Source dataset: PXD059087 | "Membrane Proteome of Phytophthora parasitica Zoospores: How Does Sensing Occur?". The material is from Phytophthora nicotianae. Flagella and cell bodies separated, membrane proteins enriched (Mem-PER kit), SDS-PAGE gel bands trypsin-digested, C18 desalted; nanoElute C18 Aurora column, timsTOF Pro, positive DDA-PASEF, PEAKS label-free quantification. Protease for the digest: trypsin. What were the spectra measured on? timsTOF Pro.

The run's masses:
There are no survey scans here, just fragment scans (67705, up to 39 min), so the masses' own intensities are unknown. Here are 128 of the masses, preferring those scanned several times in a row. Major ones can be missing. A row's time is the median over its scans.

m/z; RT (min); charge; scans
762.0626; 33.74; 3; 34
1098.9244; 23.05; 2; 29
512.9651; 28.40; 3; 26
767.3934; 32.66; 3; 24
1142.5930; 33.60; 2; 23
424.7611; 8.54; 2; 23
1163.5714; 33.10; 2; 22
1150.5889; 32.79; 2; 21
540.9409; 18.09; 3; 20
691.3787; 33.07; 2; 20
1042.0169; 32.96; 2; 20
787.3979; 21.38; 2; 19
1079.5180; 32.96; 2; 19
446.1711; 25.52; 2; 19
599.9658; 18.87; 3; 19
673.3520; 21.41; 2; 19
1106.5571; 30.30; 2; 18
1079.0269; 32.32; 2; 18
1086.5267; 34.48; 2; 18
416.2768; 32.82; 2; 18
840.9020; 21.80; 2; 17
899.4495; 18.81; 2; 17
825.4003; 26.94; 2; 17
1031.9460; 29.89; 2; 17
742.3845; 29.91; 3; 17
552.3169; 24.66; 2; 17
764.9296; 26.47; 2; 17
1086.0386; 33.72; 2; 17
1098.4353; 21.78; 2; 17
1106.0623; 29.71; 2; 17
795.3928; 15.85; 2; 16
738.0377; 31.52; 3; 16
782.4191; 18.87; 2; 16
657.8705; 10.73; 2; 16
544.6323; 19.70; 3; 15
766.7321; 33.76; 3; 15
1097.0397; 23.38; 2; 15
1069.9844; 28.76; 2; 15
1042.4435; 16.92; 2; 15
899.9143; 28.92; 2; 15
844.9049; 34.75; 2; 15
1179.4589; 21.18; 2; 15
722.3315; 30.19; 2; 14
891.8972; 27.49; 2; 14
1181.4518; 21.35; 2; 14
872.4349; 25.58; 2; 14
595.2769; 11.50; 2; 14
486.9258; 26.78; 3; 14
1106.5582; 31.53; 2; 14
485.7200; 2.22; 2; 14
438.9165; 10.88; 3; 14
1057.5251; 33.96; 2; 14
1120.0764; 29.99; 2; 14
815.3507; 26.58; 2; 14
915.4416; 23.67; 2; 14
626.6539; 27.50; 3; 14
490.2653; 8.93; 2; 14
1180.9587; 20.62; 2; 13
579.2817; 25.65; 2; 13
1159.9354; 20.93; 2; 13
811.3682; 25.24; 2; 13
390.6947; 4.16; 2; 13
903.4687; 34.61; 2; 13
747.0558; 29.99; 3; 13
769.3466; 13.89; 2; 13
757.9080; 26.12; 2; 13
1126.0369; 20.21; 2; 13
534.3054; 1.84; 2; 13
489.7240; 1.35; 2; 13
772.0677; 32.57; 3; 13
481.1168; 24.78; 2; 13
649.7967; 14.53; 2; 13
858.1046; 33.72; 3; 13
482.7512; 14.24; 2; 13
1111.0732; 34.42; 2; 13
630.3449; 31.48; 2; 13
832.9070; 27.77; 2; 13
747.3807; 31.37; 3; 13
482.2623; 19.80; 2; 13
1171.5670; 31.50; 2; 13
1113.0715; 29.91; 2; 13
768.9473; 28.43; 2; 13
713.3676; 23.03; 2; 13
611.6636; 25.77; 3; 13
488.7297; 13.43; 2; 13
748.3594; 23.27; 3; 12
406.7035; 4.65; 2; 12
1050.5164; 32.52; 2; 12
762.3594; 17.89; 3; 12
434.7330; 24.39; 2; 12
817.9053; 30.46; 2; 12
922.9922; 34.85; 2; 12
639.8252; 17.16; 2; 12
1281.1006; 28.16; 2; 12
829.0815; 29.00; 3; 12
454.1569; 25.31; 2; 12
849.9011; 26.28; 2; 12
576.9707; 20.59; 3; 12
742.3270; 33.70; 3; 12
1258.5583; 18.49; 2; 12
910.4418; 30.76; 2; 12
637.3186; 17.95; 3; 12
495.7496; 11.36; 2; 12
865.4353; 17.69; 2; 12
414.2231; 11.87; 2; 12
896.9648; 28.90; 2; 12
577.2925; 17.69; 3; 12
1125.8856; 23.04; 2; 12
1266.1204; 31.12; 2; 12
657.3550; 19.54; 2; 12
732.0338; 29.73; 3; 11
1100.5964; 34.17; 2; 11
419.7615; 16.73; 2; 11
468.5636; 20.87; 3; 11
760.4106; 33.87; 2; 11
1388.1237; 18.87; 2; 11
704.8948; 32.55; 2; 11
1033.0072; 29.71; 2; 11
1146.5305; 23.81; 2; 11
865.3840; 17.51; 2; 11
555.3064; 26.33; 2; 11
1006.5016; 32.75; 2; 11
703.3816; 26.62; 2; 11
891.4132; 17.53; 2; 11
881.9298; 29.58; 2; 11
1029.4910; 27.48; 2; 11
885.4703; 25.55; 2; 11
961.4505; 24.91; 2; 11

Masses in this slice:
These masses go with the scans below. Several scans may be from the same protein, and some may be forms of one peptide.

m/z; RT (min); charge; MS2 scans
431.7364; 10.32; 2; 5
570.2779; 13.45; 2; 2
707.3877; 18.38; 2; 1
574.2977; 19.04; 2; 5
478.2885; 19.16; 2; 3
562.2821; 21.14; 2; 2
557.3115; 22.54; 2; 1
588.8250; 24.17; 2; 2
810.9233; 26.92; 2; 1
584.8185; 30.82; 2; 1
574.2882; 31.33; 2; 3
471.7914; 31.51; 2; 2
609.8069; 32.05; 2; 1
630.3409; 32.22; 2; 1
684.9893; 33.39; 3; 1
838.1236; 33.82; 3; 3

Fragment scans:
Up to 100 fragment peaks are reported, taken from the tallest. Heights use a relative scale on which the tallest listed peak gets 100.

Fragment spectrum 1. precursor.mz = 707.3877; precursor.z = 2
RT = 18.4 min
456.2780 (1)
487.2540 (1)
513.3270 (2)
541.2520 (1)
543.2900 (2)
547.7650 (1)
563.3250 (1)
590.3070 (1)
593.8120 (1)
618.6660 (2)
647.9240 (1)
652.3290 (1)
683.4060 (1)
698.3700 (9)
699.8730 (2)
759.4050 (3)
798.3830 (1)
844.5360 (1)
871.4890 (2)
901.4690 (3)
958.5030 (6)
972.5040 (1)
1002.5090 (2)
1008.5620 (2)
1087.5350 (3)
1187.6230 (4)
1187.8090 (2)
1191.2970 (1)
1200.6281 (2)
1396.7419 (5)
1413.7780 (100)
Explained peaks: 456.2780: b4; 593.8120: y11++; 698.3700: precursor-H2O++; 759.4050: y6; 901.4690: y8; 958.5030: y9; 1087.5350: y10; 1413.7780: precursor
Peptide: VKVEGAANDLLER
How sure: 85%

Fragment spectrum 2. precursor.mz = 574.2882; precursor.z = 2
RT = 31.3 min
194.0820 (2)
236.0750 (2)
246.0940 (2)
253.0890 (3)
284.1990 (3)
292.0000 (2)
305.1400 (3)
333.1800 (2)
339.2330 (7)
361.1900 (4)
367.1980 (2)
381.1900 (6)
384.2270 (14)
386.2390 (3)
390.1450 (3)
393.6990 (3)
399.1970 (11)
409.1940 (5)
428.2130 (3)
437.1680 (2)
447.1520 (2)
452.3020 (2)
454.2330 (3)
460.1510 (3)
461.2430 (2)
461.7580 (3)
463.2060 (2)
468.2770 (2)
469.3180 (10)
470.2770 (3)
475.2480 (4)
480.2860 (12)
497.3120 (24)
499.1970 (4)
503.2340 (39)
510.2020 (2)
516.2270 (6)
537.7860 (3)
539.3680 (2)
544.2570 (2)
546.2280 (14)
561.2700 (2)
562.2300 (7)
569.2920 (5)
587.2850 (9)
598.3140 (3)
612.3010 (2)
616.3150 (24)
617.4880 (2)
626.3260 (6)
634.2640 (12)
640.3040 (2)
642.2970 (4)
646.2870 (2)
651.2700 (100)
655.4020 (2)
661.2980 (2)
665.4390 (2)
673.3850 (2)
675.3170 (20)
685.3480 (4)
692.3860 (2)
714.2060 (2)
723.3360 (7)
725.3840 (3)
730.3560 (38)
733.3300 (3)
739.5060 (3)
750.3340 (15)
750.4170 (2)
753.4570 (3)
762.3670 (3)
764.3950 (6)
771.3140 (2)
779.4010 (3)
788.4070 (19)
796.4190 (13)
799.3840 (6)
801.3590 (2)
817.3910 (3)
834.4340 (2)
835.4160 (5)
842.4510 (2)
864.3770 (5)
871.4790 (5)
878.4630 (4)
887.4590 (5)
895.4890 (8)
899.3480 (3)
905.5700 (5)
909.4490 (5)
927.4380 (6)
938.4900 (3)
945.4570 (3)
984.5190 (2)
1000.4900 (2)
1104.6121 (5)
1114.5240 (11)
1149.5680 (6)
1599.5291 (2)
Explained peaks: 253.0890: y2; 284.1990: b3; 469.3180: a5; 480.2860: b5-NH3; 497.3120: b5; 546.2280: PSDVM[Oxidation] internal; 651.2700: y6; 750.3340: y7; 779.4010: b8-NH3; 796.4190: b8; 864.3770: y8; 878.4630: b9-NH3; 895.4890: b9
Peptide: GLLNVPSDVM[Oxidation]S
How sure: 98%

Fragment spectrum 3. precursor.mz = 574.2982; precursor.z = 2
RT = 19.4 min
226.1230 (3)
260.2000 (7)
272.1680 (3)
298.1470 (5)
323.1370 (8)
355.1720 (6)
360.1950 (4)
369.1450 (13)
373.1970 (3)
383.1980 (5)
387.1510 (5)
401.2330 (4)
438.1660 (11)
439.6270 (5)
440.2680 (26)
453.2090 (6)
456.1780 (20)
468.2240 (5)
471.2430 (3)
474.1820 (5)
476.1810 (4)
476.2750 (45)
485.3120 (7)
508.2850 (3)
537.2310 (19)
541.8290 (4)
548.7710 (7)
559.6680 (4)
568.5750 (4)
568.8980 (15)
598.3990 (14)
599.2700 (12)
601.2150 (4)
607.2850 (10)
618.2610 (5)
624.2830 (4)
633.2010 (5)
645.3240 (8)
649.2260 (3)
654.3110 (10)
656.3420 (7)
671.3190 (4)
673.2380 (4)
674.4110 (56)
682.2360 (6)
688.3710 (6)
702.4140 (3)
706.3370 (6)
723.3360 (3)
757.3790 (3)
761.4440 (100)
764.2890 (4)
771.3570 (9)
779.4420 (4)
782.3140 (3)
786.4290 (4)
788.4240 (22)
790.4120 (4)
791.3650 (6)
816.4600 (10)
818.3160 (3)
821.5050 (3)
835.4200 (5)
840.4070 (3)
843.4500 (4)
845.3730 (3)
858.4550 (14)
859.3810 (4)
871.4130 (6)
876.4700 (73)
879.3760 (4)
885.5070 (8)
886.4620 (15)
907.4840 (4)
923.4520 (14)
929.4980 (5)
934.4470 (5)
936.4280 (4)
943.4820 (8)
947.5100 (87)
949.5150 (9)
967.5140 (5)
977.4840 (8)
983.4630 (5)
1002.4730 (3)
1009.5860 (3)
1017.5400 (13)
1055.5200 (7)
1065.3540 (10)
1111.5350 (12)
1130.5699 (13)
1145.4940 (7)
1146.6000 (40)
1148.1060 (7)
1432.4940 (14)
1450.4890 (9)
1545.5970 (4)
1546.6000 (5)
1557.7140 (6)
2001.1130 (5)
Explained peaks: 260.2000: y2; 369.1450: b4-H2O; 387.1510: b4; 456.1780: b5-H2O; 474.1820: b5; 476.2750: y4; 654.3110: b7-H2O; 674.4110: y6; 761.4440: y7; 858.4550: y8-H2O; 876.4700: y8; 929.4980: y9-H2O; 947.5100: y9; 983.4630: b10-H2O
Peptide: EAADSVVSEIK
How sure: 99%

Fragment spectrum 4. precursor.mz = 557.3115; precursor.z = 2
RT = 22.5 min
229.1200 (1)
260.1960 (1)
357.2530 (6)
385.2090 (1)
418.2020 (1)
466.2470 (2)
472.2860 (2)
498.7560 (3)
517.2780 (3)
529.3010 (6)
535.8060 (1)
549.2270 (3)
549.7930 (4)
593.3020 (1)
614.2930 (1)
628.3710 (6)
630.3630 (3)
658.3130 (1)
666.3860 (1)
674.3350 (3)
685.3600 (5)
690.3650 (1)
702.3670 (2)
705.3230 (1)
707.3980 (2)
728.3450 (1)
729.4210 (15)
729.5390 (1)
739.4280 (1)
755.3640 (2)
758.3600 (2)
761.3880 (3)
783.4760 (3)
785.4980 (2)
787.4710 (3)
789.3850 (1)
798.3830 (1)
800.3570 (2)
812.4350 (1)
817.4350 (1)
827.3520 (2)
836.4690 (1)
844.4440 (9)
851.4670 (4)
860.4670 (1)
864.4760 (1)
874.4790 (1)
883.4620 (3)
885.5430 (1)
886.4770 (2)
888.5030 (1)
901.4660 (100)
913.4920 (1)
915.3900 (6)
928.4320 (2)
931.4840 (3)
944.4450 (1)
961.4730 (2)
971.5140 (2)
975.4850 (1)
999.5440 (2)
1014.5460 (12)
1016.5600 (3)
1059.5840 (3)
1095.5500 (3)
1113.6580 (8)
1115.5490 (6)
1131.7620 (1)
Explained peaks: 260.1960: y2; 357.2530: y3; 385.2090: b4; 472.2860: y4; 529.3010: y5; 628.3710: y6; 729.4210: y7; 844.4440: y8; 883.4620: y9-H2O; 901.4660: y9; 1014.5460: y10
Peptide: VIGDTVGDPLK
How sure: 99%

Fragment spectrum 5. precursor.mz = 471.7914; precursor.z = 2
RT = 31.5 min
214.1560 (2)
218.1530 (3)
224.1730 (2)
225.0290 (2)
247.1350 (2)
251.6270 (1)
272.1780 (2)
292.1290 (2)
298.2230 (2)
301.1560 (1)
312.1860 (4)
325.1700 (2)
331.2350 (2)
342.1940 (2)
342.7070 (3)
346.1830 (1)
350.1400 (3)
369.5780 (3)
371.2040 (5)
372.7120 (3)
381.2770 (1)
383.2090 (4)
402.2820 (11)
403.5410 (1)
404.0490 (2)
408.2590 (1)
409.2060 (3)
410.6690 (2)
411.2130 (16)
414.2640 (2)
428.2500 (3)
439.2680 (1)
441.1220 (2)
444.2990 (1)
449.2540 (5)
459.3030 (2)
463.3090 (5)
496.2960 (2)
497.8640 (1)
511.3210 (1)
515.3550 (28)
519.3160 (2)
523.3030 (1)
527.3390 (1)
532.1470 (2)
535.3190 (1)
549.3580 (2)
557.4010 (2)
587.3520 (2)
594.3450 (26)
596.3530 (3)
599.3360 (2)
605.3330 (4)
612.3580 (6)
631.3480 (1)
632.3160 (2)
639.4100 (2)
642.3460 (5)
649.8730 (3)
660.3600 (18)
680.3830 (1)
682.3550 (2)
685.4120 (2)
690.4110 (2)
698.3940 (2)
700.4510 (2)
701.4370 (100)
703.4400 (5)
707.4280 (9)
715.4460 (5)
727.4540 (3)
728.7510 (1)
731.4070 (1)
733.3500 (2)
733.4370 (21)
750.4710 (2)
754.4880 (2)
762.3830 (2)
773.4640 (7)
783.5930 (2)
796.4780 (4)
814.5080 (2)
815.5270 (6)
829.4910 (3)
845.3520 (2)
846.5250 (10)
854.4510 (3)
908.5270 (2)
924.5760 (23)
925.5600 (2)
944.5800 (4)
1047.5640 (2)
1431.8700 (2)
Explained peaks: 214.1560: a2; 218.1530: y2; 331.2350: y3; 342.7070: y6-NH3++; 515.3550: y5; 523.3030: b4-H2O; 594.3450: b5-H2O; 612.3580: b5; 701.4370: y6; 707.4280: b6-H2O; 796.4780: b7; 814.5080: y7
Peptide: QLWLALAK
How sure: 98%

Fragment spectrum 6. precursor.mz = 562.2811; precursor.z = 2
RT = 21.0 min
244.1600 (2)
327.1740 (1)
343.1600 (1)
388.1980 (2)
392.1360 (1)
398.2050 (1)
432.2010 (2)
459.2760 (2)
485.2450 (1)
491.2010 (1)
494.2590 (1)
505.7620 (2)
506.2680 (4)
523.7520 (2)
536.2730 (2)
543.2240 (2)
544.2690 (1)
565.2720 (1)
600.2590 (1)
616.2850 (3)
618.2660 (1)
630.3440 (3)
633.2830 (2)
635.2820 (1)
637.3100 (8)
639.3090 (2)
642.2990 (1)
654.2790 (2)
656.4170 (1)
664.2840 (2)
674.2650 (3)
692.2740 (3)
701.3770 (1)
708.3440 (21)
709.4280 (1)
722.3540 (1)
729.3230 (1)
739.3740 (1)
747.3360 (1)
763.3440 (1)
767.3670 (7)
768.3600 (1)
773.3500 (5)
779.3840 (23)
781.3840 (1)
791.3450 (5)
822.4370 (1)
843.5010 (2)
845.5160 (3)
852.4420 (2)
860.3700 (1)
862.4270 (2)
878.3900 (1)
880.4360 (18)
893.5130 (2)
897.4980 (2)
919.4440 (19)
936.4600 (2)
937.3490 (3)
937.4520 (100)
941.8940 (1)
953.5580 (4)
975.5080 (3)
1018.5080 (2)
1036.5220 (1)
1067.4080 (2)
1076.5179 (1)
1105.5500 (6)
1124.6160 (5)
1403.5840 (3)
Explained peaks: 327.1740: b4-H2O; 392.1360: MEM internal; 398.2050: b5-H2O; 432.2010: y8-NH3++; 491.2010: MEMV internal; 506.2680: y4; 637.3100: y5; 708.3440: y6; 729.3230: b8-H2O; 747.3360: b8; 779.3840: y7; 860.3700: b9-H2O; 862.4270: y8-H2O; 878.3900: b9; 880.4360: y8; 919.4440: y9-H2O; 937.4520: y9; 1018.5080: y10-H2O; 1036.5220: y10
Peptide: SVGTAAMEMVK
How sure: 99%

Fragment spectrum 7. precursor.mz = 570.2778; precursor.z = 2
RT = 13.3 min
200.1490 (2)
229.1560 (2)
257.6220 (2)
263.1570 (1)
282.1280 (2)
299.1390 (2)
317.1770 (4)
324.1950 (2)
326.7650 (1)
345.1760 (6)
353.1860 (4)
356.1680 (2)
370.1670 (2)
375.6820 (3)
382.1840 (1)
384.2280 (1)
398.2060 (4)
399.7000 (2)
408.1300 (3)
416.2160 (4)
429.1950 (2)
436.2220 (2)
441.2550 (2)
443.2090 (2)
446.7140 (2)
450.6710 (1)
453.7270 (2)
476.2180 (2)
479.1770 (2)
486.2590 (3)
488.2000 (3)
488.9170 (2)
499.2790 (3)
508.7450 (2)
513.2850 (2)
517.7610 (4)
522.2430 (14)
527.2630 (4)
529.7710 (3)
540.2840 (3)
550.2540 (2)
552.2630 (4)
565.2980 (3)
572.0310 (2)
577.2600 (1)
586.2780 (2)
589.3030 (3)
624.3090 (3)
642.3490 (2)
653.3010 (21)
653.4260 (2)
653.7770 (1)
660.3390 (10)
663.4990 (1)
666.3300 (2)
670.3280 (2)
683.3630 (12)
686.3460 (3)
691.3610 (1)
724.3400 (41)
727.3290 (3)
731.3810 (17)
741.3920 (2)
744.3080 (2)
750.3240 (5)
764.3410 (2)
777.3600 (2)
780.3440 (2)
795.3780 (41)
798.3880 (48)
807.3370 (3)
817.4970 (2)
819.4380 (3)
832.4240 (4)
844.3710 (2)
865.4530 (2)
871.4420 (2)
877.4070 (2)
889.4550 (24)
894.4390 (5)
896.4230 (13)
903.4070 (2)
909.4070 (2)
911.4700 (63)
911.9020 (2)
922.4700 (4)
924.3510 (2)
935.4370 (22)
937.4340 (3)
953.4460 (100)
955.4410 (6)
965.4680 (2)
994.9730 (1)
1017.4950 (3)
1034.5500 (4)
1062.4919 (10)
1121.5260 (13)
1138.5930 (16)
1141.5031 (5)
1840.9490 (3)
Relative to scan 6, the neutral mass is about 15.99 Da heavier. Moved by the same mass: scan 6's y5 to 653.3010, y6 to 724.3400, y7 to 795.3780, y8 to 896.4230, y9 to 953.4460.
Explained peaks: 229.1560: y2-NH3; 345.1760: b4; 398.2060: b5-H2O; 408.1300: M[Oxidation]EM internal; 416.2160: b5; 517.7610: y10-H2O++; 589.3030: y5-CH4SO; 653.3010: y5; 660.3390: y6-CH4SO; 724.3400: y6; 731.3810: y7-CH4SO; 777.3600: y7-H2O; 795.3780: y7; 832.4240: y8-CH4SO; 896.4230: y8; 935.4370: y9-H2O; 953.4460: y9
Peptide: SVGTAAM[Oxidation]EMVK
How sure: 60%
Next best: SVGTAAMEM[Oxidation]VK [40%]
The doubt is over which residue is modified.

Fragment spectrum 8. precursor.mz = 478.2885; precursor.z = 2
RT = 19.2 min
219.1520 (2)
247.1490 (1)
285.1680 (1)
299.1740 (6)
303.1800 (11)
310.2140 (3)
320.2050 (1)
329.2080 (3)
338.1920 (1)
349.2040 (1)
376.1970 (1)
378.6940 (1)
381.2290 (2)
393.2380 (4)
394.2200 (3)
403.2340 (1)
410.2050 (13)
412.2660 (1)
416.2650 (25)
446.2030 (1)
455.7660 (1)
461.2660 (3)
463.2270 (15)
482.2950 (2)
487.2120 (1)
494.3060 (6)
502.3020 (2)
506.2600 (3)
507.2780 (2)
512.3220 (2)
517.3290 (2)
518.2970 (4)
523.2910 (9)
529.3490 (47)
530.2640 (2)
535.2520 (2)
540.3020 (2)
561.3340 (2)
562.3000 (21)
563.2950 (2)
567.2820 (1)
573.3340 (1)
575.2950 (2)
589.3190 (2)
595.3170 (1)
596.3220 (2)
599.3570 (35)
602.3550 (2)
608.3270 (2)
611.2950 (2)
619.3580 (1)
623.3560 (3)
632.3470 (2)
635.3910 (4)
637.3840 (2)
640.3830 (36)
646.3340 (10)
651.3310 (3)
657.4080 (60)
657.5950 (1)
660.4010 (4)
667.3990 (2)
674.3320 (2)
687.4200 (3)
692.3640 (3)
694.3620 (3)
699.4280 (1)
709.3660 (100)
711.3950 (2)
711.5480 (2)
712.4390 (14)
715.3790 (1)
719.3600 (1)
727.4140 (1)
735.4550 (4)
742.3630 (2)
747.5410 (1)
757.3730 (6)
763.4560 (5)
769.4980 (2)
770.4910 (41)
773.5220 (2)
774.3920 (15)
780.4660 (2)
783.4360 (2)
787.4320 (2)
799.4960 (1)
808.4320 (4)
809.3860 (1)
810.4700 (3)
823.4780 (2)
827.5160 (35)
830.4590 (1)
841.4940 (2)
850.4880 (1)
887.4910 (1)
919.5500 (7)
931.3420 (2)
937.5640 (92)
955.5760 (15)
Explained peaks: 285.1680: y2-H2O; 299.1740: b3; 303.1800: y2; 329.2080: y5++; 410.2050: b4-NH3; 416.2650: y3; 512.3220: y4-NH3; 523.2910: b5-NH3; 529.3490: y4; 635.3910: b6-H2O; 640.3830: y5-NH3; 657.4080: y5; 763.4560: b7-H2O; 770.4910: y6; 827.5160: y7; 955.5760: precursor
Peptide: QGLQLIQR
How sure: 98%

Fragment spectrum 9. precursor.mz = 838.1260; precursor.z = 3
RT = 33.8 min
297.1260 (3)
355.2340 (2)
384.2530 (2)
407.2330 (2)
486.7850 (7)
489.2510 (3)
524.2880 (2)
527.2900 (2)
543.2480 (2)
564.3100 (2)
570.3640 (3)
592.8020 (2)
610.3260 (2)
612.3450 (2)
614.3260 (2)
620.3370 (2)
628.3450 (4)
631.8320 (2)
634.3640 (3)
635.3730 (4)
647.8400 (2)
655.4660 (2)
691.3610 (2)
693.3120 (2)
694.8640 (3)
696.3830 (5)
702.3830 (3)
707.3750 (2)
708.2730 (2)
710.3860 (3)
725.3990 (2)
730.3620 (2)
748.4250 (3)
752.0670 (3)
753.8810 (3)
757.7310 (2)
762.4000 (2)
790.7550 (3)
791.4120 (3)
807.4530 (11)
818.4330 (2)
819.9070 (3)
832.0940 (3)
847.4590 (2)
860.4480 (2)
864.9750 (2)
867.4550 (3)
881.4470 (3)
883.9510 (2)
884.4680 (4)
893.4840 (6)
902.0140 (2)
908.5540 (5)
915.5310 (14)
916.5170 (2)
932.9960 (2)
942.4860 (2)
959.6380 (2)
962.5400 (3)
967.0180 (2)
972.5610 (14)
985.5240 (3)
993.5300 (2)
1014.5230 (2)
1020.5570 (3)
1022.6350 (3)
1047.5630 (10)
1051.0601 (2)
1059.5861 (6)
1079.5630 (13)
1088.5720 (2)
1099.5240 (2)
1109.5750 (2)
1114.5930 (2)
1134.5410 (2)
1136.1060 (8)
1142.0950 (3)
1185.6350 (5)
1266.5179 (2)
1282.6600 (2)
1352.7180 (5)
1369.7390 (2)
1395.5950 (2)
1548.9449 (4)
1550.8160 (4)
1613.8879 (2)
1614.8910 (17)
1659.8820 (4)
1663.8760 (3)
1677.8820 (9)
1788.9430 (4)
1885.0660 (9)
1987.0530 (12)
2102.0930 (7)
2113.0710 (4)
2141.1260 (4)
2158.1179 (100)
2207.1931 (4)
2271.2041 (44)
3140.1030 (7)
Explained peaks: 355.2340: b4; 407.2330: y3; 486.7850: y9++; 527.2900: b6; 570.3640: y5-CH4SO; 610.3260: b7-H2O; 628.3450: b7; 634.3640: y5; 702.3830: y13++; 762.4000: b16-NH3++; 807.4530: y15++; 864.9750: y16++; 881.4470: b10-H2O; 884.4680: y17-H2O++; 893.4840: y17++; 915.5310: y8; 972.5610: y9; 993.5300: y19++; 1047.5630: y21-CH4SO++; 1051.0601: y20++; 1059.5861: y10; 1079.5630: y21++; 1109.5750: b12; 1136.1060: y22++; 1185.6350: y23++; 1352.7180: b14; 1613.8879: y15; 2141.1260: y21-NH3; 2158.1179: y21; 2207.1931: y22-CH4SO; 2271.2041: y22
Peptide: AAVIGDTVGDPLKDTSGPALNILM[Oxidation]K
How sure: 99%

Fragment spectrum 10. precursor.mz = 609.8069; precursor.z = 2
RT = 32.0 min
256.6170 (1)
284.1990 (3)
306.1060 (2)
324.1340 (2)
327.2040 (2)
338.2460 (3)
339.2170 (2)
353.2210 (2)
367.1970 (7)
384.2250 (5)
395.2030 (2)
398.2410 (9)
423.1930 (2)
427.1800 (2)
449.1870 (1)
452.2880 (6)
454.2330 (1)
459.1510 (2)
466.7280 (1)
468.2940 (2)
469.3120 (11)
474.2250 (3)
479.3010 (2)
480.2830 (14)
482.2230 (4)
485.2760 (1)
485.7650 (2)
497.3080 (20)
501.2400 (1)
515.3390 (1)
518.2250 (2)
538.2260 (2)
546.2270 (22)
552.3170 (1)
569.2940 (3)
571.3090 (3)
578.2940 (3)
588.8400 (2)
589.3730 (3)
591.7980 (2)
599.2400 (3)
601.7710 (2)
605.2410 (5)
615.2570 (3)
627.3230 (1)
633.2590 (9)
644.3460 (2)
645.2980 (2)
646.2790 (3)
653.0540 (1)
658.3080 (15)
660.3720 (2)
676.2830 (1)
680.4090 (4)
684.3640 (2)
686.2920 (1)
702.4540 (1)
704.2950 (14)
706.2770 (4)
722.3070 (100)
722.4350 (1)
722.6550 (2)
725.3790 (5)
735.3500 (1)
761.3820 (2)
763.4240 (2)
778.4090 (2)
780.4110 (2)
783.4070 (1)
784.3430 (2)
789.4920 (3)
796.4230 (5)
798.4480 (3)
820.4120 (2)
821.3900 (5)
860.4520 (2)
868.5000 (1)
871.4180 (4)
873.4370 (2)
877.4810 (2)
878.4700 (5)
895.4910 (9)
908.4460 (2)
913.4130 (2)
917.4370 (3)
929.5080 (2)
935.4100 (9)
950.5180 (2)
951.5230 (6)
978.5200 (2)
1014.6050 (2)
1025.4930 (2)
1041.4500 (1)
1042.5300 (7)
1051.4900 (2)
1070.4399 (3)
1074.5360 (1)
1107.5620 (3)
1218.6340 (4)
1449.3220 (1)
Compared with scan 2, this peptide measures about 71.04 Da heavier. Shared peaks include scan 2's b3, b5, b8 and b9. Moved by the same mass: scan 2's y6 to 722.3070 (y7 here), y8 to 935.4100 (y9 here).
Explained peaks: 284.1990: b3; 327.2040: LNV internal; 398.2410: b4; 423.1930: y4; 469.3120: a5; 474.2250: y5-CH4SO; 479.3010: b5-H2O; 480.2830: b5-NH3; 497.3080: b5; 538.2260: y5; 546.2270: PSDVM[Oxidation] internal; 633.2590: PSDVM[Oxidation]S internal; 658.3080: y7-CH4SO; 704.2950: y7-H2O; 722.3070: y7; 778.4090: b8-H2O; 796.4230: b8; 871.4180: y9-CH4SO; 877.4810: b9-H2O; 878.4700: b9-NH3; 895.4910: b9; 935.4100: y9; 1025.4930: b10-NH3; 1042.5300: b10
Peptide: GLLNVPSDVM[Oxidation]SA
How sure: 99%

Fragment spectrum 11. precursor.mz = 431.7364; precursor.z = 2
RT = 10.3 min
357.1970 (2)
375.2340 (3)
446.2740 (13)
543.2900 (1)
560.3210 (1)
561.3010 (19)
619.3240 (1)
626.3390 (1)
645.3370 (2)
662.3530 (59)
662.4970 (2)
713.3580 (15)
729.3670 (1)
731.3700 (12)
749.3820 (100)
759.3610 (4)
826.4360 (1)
Explained peaks: 375.2340: y3; 446.2740: y4; 543.2900: y5-H2O; 561.3010: y5; 662.3530: y6; 731.3700: y7-H2O; 749.3820: y7
Peptide: ISTDASLR
How sure: 99%

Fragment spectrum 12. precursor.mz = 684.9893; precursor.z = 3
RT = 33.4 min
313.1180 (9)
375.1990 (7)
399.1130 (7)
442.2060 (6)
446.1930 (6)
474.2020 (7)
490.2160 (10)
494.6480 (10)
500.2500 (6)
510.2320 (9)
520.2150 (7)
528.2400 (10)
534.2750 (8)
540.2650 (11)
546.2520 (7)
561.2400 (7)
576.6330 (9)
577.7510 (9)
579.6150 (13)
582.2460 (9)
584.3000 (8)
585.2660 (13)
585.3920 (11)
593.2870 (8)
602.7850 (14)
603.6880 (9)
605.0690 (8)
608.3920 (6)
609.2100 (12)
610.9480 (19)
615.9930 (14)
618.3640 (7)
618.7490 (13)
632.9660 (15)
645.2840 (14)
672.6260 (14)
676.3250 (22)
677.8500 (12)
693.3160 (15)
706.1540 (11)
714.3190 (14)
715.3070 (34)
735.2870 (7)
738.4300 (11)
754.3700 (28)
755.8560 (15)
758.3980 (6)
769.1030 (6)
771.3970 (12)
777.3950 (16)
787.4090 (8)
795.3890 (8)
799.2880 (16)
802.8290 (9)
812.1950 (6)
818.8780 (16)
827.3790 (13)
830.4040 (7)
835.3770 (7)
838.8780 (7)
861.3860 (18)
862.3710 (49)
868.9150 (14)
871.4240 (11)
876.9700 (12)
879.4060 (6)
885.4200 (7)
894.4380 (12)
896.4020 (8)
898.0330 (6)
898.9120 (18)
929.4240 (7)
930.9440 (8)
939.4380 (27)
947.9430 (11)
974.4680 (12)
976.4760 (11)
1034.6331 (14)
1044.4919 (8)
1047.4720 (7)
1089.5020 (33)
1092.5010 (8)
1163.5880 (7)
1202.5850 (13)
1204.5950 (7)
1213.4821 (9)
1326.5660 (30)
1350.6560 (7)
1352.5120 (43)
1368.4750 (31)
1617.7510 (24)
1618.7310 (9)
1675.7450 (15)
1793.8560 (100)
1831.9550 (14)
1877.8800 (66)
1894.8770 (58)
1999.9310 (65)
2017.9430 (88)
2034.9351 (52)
Explained peaks: 510.2320: y4-H2O; 528.2400: y4; 546.2520: b6; 585.2660: y5; 593.2870: y10-NH3++; 714.3190: y6; 754.3700: y13++; 861.3860: y7; 868.9150: y15++; 939.4380: y17-NH3++; 947.9430: y17++; 974.4680: y8; 1089.5020: y9; 1202.5850: y10; 1617.7510: y14-H2O; 1618.7310: y14-NH3; 1793.8560: y16; 1877.8800: y17-NH3; 1894.8770: y17
Peptide: GTTGTQASFLDLFEGDHEK
How sure: 99%

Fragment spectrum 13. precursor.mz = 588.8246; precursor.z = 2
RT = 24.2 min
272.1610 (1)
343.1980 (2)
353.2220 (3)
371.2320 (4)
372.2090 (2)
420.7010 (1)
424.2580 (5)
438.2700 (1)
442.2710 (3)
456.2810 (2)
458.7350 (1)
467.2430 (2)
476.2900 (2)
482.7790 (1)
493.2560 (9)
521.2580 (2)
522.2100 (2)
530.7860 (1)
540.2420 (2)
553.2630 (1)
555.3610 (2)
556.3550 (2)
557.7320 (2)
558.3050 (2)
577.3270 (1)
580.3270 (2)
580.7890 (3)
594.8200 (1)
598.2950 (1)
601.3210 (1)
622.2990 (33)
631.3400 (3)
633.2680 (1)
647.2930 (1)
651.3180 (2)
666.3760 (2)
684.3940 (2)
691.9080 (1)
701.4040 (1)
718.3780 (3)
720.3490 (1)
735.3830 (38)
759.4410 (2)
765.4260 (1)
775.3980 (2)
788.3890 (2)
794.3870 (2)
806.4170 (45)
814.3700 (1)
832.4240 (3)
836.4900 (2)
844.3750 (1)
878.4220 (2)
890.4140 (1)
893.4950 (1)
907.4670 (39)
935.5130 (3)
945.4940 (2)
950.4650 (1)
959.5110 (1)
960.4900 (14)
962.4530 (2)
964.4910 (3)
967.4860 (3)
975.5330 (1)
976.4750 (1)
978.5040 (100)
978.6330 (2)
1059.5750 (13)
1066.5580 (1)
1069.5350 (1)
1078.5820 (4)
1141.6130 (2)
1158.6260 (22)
Explained peaks: 272.1610: VAT internal; 343.1980: VATA internal; 353.2220: b4-H2O; 371.2320: b4; 424.2580: b5-H2O; 442.2710: b5; 493.2560: y4; 530.7860: y10-NH3++; 555.3610: b6; 622.2990: y5; 666.3760: b7-H2O; 684.3940: b7; 735.3830: y6; 806.4170: y7; 907.4670: y8; 960.4900: y9-H2O; 978.5040: y9; 1059.5750: y10-H2O
Peptide: VVATAIENFGR
How sure: 99%

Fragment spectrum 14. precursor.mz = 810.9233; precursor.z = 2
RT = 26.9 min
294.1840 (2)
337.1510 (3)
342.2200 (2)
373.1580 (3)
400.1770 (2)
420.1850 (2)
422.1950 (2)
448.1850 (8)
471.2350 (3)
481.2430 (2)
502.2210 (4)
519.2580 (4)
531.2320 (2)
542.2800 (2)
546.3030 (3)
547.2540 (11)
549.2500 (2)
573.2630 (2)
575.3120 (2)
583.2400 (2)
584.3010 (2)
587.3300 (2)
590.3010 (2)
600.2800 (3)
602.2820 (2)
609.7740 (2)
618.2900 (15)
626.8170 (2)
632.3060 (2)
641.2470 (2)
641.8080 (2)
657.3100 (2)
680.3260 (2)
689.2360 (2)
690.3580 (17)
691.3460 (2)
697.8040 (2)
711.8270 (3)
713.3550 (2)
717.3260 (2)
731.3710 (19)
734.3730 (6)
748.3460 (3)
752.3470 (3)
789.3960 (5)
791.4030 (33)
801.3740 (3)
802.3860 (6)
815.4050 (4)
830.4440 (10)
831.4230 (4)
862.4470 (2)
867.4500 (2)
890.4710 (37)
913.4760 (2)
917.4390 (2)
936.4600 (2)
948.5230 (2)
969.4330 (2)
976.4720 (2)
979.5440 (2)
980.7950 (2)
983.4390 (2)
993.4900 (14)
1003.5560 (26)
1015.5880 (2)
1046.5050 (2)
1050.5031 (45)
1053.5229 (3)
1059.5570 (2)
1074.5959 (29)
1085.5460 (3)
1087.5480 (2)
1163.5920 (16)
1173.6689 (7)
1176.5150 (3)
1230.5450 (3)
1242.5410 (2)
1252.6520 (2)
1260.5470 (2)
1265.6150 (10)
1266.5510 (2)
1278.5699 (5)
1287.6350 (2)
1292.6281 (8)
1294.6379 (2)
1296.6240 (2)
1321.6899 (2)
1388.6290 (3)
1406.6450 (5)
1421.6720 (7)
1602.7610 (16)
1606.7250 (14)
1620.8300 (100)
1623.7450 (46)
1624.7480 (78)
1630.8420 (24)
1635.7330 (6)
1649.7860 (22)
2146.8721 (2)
Explained peaks: 448.1850: b4; 519.2580: a5; 546.3030: y6; 547.2540: b5; 587.3300: y13++; 600.2800: b6-H2O; 618.2900: b6; 690.3580: y8; 731.3710: b7; 791.4030: y9; 830.4440: b8; 890.4710: y10; 913.4760: b9-H2O; 1003.5560: y11; 1074.5959: y12; 1173.6689: y13; 1620.8300: precursor
Peptide: FDGQVAIVTGSGSGIGR
How sure: 90%

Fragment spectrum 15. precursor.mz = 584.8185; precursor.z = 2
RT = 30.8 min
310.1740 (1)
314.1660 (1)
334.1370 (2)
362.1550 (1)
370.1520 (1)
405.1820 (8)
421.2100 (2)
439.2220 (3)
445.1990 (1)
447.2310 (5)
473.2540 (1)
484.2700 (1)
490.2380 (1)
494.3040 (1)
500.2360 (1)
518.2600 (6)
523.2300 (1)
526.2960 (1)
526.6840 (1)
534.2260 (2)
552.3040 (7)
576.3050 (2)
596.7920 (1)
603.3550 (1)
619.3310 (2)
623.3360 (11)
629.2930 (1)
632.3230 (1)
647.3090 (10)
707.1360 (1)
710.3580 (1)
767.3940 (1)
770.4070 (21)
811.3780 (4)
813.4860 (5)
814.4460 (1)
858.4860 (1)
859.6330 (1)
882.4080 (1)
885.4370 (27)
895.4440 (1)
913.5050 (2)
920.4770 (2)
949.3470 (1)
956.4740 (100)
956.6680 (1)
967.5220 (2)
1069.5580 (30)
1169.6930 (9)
Explained peaks: 310.1740: y2; 421.2100: y3-H2O; 439.2220: y3; 552.3040: y4; 576.3050: precursor-NH3++; 623.3360: y5; 770.4070: y6; 885.4370: y7; 956.4740: y8; 1069.5580: y9
Peptide: VLADFALEYK
How sure: 99%

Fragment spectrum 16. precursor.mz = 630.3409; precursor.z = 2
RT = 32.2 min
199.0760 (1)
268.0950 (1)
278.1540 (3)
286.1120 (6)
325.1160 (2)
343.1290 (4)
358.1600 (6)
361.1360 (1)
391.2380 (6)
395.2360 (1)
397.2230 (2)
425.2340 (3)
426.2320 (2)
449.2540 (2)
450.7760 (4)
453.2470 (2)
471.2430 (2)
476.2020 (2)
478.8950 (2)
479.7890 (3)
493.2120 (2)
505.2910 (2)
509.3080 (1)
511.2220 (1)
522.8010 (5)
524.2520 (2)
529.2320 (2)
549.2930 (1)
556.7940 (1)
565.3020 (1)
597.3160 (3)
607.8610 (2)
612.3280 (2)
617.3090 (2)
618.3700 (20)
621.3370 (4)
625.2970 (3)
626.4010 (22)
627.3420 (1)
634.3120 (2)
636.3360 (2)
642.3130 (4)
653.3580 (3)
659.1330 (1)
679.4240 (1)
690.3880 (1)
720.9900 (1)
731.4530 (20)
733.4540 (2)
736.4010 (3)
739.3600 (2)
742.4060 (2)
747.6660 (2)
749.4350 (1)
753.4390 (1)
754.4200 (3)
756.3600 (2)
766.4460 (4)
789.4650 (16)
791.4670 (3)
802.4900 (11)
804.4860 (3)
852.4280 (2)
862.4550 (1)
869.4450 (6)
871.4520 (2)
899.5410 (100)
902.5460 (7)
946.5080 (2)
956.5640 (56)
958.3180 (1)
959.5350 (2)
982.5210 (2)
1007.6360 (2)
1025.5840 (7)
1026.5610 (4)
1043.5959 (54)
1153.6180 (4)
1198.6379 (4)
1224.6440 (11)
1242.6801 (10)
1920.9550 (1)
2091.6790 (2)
Explained peaks: 199.0760: b2-H2O; 278.1540: y2; 343.1290: b4-H2O; 361.1360: b4; 391.2380: y3; 509.3080: PALNI internal; 511.2220: b6-H2O; 529.2320: b6; 618.3700: y5; 621.3370: precursor-H2O++; 642.3130: b7; 731.4530: y6; 756.3600: b8; 802.4900: y7; 852.4280: b9-NH3; 869.4450: b9; 899.5410: y8; 956.5640: y9; 982.5210: b10; 1025.5840: y10-H2O; 1026.5610: y10-NH3; 1043.5959: y10
Peptide: DTSGPALNILMK
How sure: 99%
Another precursor seems to contribute: EDLIYPVVVGR (2+), giving 358.1600: b3; 626.4010: y6; 634.3120: b5; 789.4650: y7; 902.5460: y8

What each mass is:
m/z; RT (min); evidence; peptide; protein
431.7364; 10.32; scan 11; ISTDASLR; H(+)-exporting diphosphatase (A0A0W8D627)
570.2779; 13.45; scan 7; SVGTAAM[Oxidation]EMVK (site uncertain); H(+)-exporting diphosphatase (A0A0W8D627)
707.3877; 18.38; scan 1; VKVEGAANDLLER; Adenylosuccinate lyase (W2H3J0)
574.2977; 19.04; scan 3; EAADSVVSEIK; Ketoreductase domain-containing protein (A0A0W8CP88)
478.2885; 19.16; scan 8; QGLQLIQR; Adenylosuccinate lyase (W2H3J0)
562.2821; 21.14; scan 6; SVGTAAMEMVK; H(+)-exporting diphosphatase (A0A0W8D627)
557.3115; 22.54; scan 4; VIGDTVGDPLK; H(+)-exporting diphosphatase (A0A0W8D627)
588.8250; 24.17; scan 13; VVATAIENFGR; Ketoreductase domain-containing protein (A0A0W8CP88)
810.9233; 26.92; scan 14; FDGQVAIVTGSGSGIGR; Ketoreductase domain-containing protein (A0A0W8CP88)
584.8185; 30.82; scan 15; VLADFALEYK; Adenylosuccinate lyase (W2H3J0)
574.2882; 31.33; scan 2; GLLNVPSDVM[Oxidation]S; H(+)-exporting diphosphatase (A0A0W8D627)
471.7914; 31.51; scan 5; QLWLALAK; Adenylosuccinate lyase (W2H3J0)
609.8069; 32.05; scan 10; GLLNVPSDVM[Oxidation]SA; H(+)-exporting diphosphatase (A0A0W8D627)
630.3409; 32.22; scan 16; DTSGPALNILMK; H(+)-exporting diphosphatase (A0A0W8D627)
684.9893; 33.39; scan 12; GTTGTQASFLDLFEGDHEK; Adenylosuccinate lyase (W2H3J0)
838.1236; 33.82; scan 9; AAVIGDTVGDPLKDTSGPALNILM[Oxidation]K; H(+)-exporting diphosphatase (A0A0W8D627)

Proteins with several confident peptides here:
- Scans 1, 5, 8, 12 and 15: 5 peptides of Adenylosuccinate lyase (AM587_10009199, W2H3J0). These scans cover residues 35-42, 120-127, 135-144, 194-212 and 408-420 of its 480 residues.
- Scans 2, 4, 6, 7, 9, 10, 11 and 16: 7 peptides of H(+)-exporting diphosphatase (AM588_10003207, A0A0W8D627). These scans cover residues 568-578, 608-615, 698-722 and 743-754 of its 780 residues.
- Scans 3, 13 and 14: 3 peptides of Ketoreductase domain-containing protein (AM587_10014204, A0A0W8CP88). These scans cover residues 4-20, 41-51 and 70-80 of its 289 residues.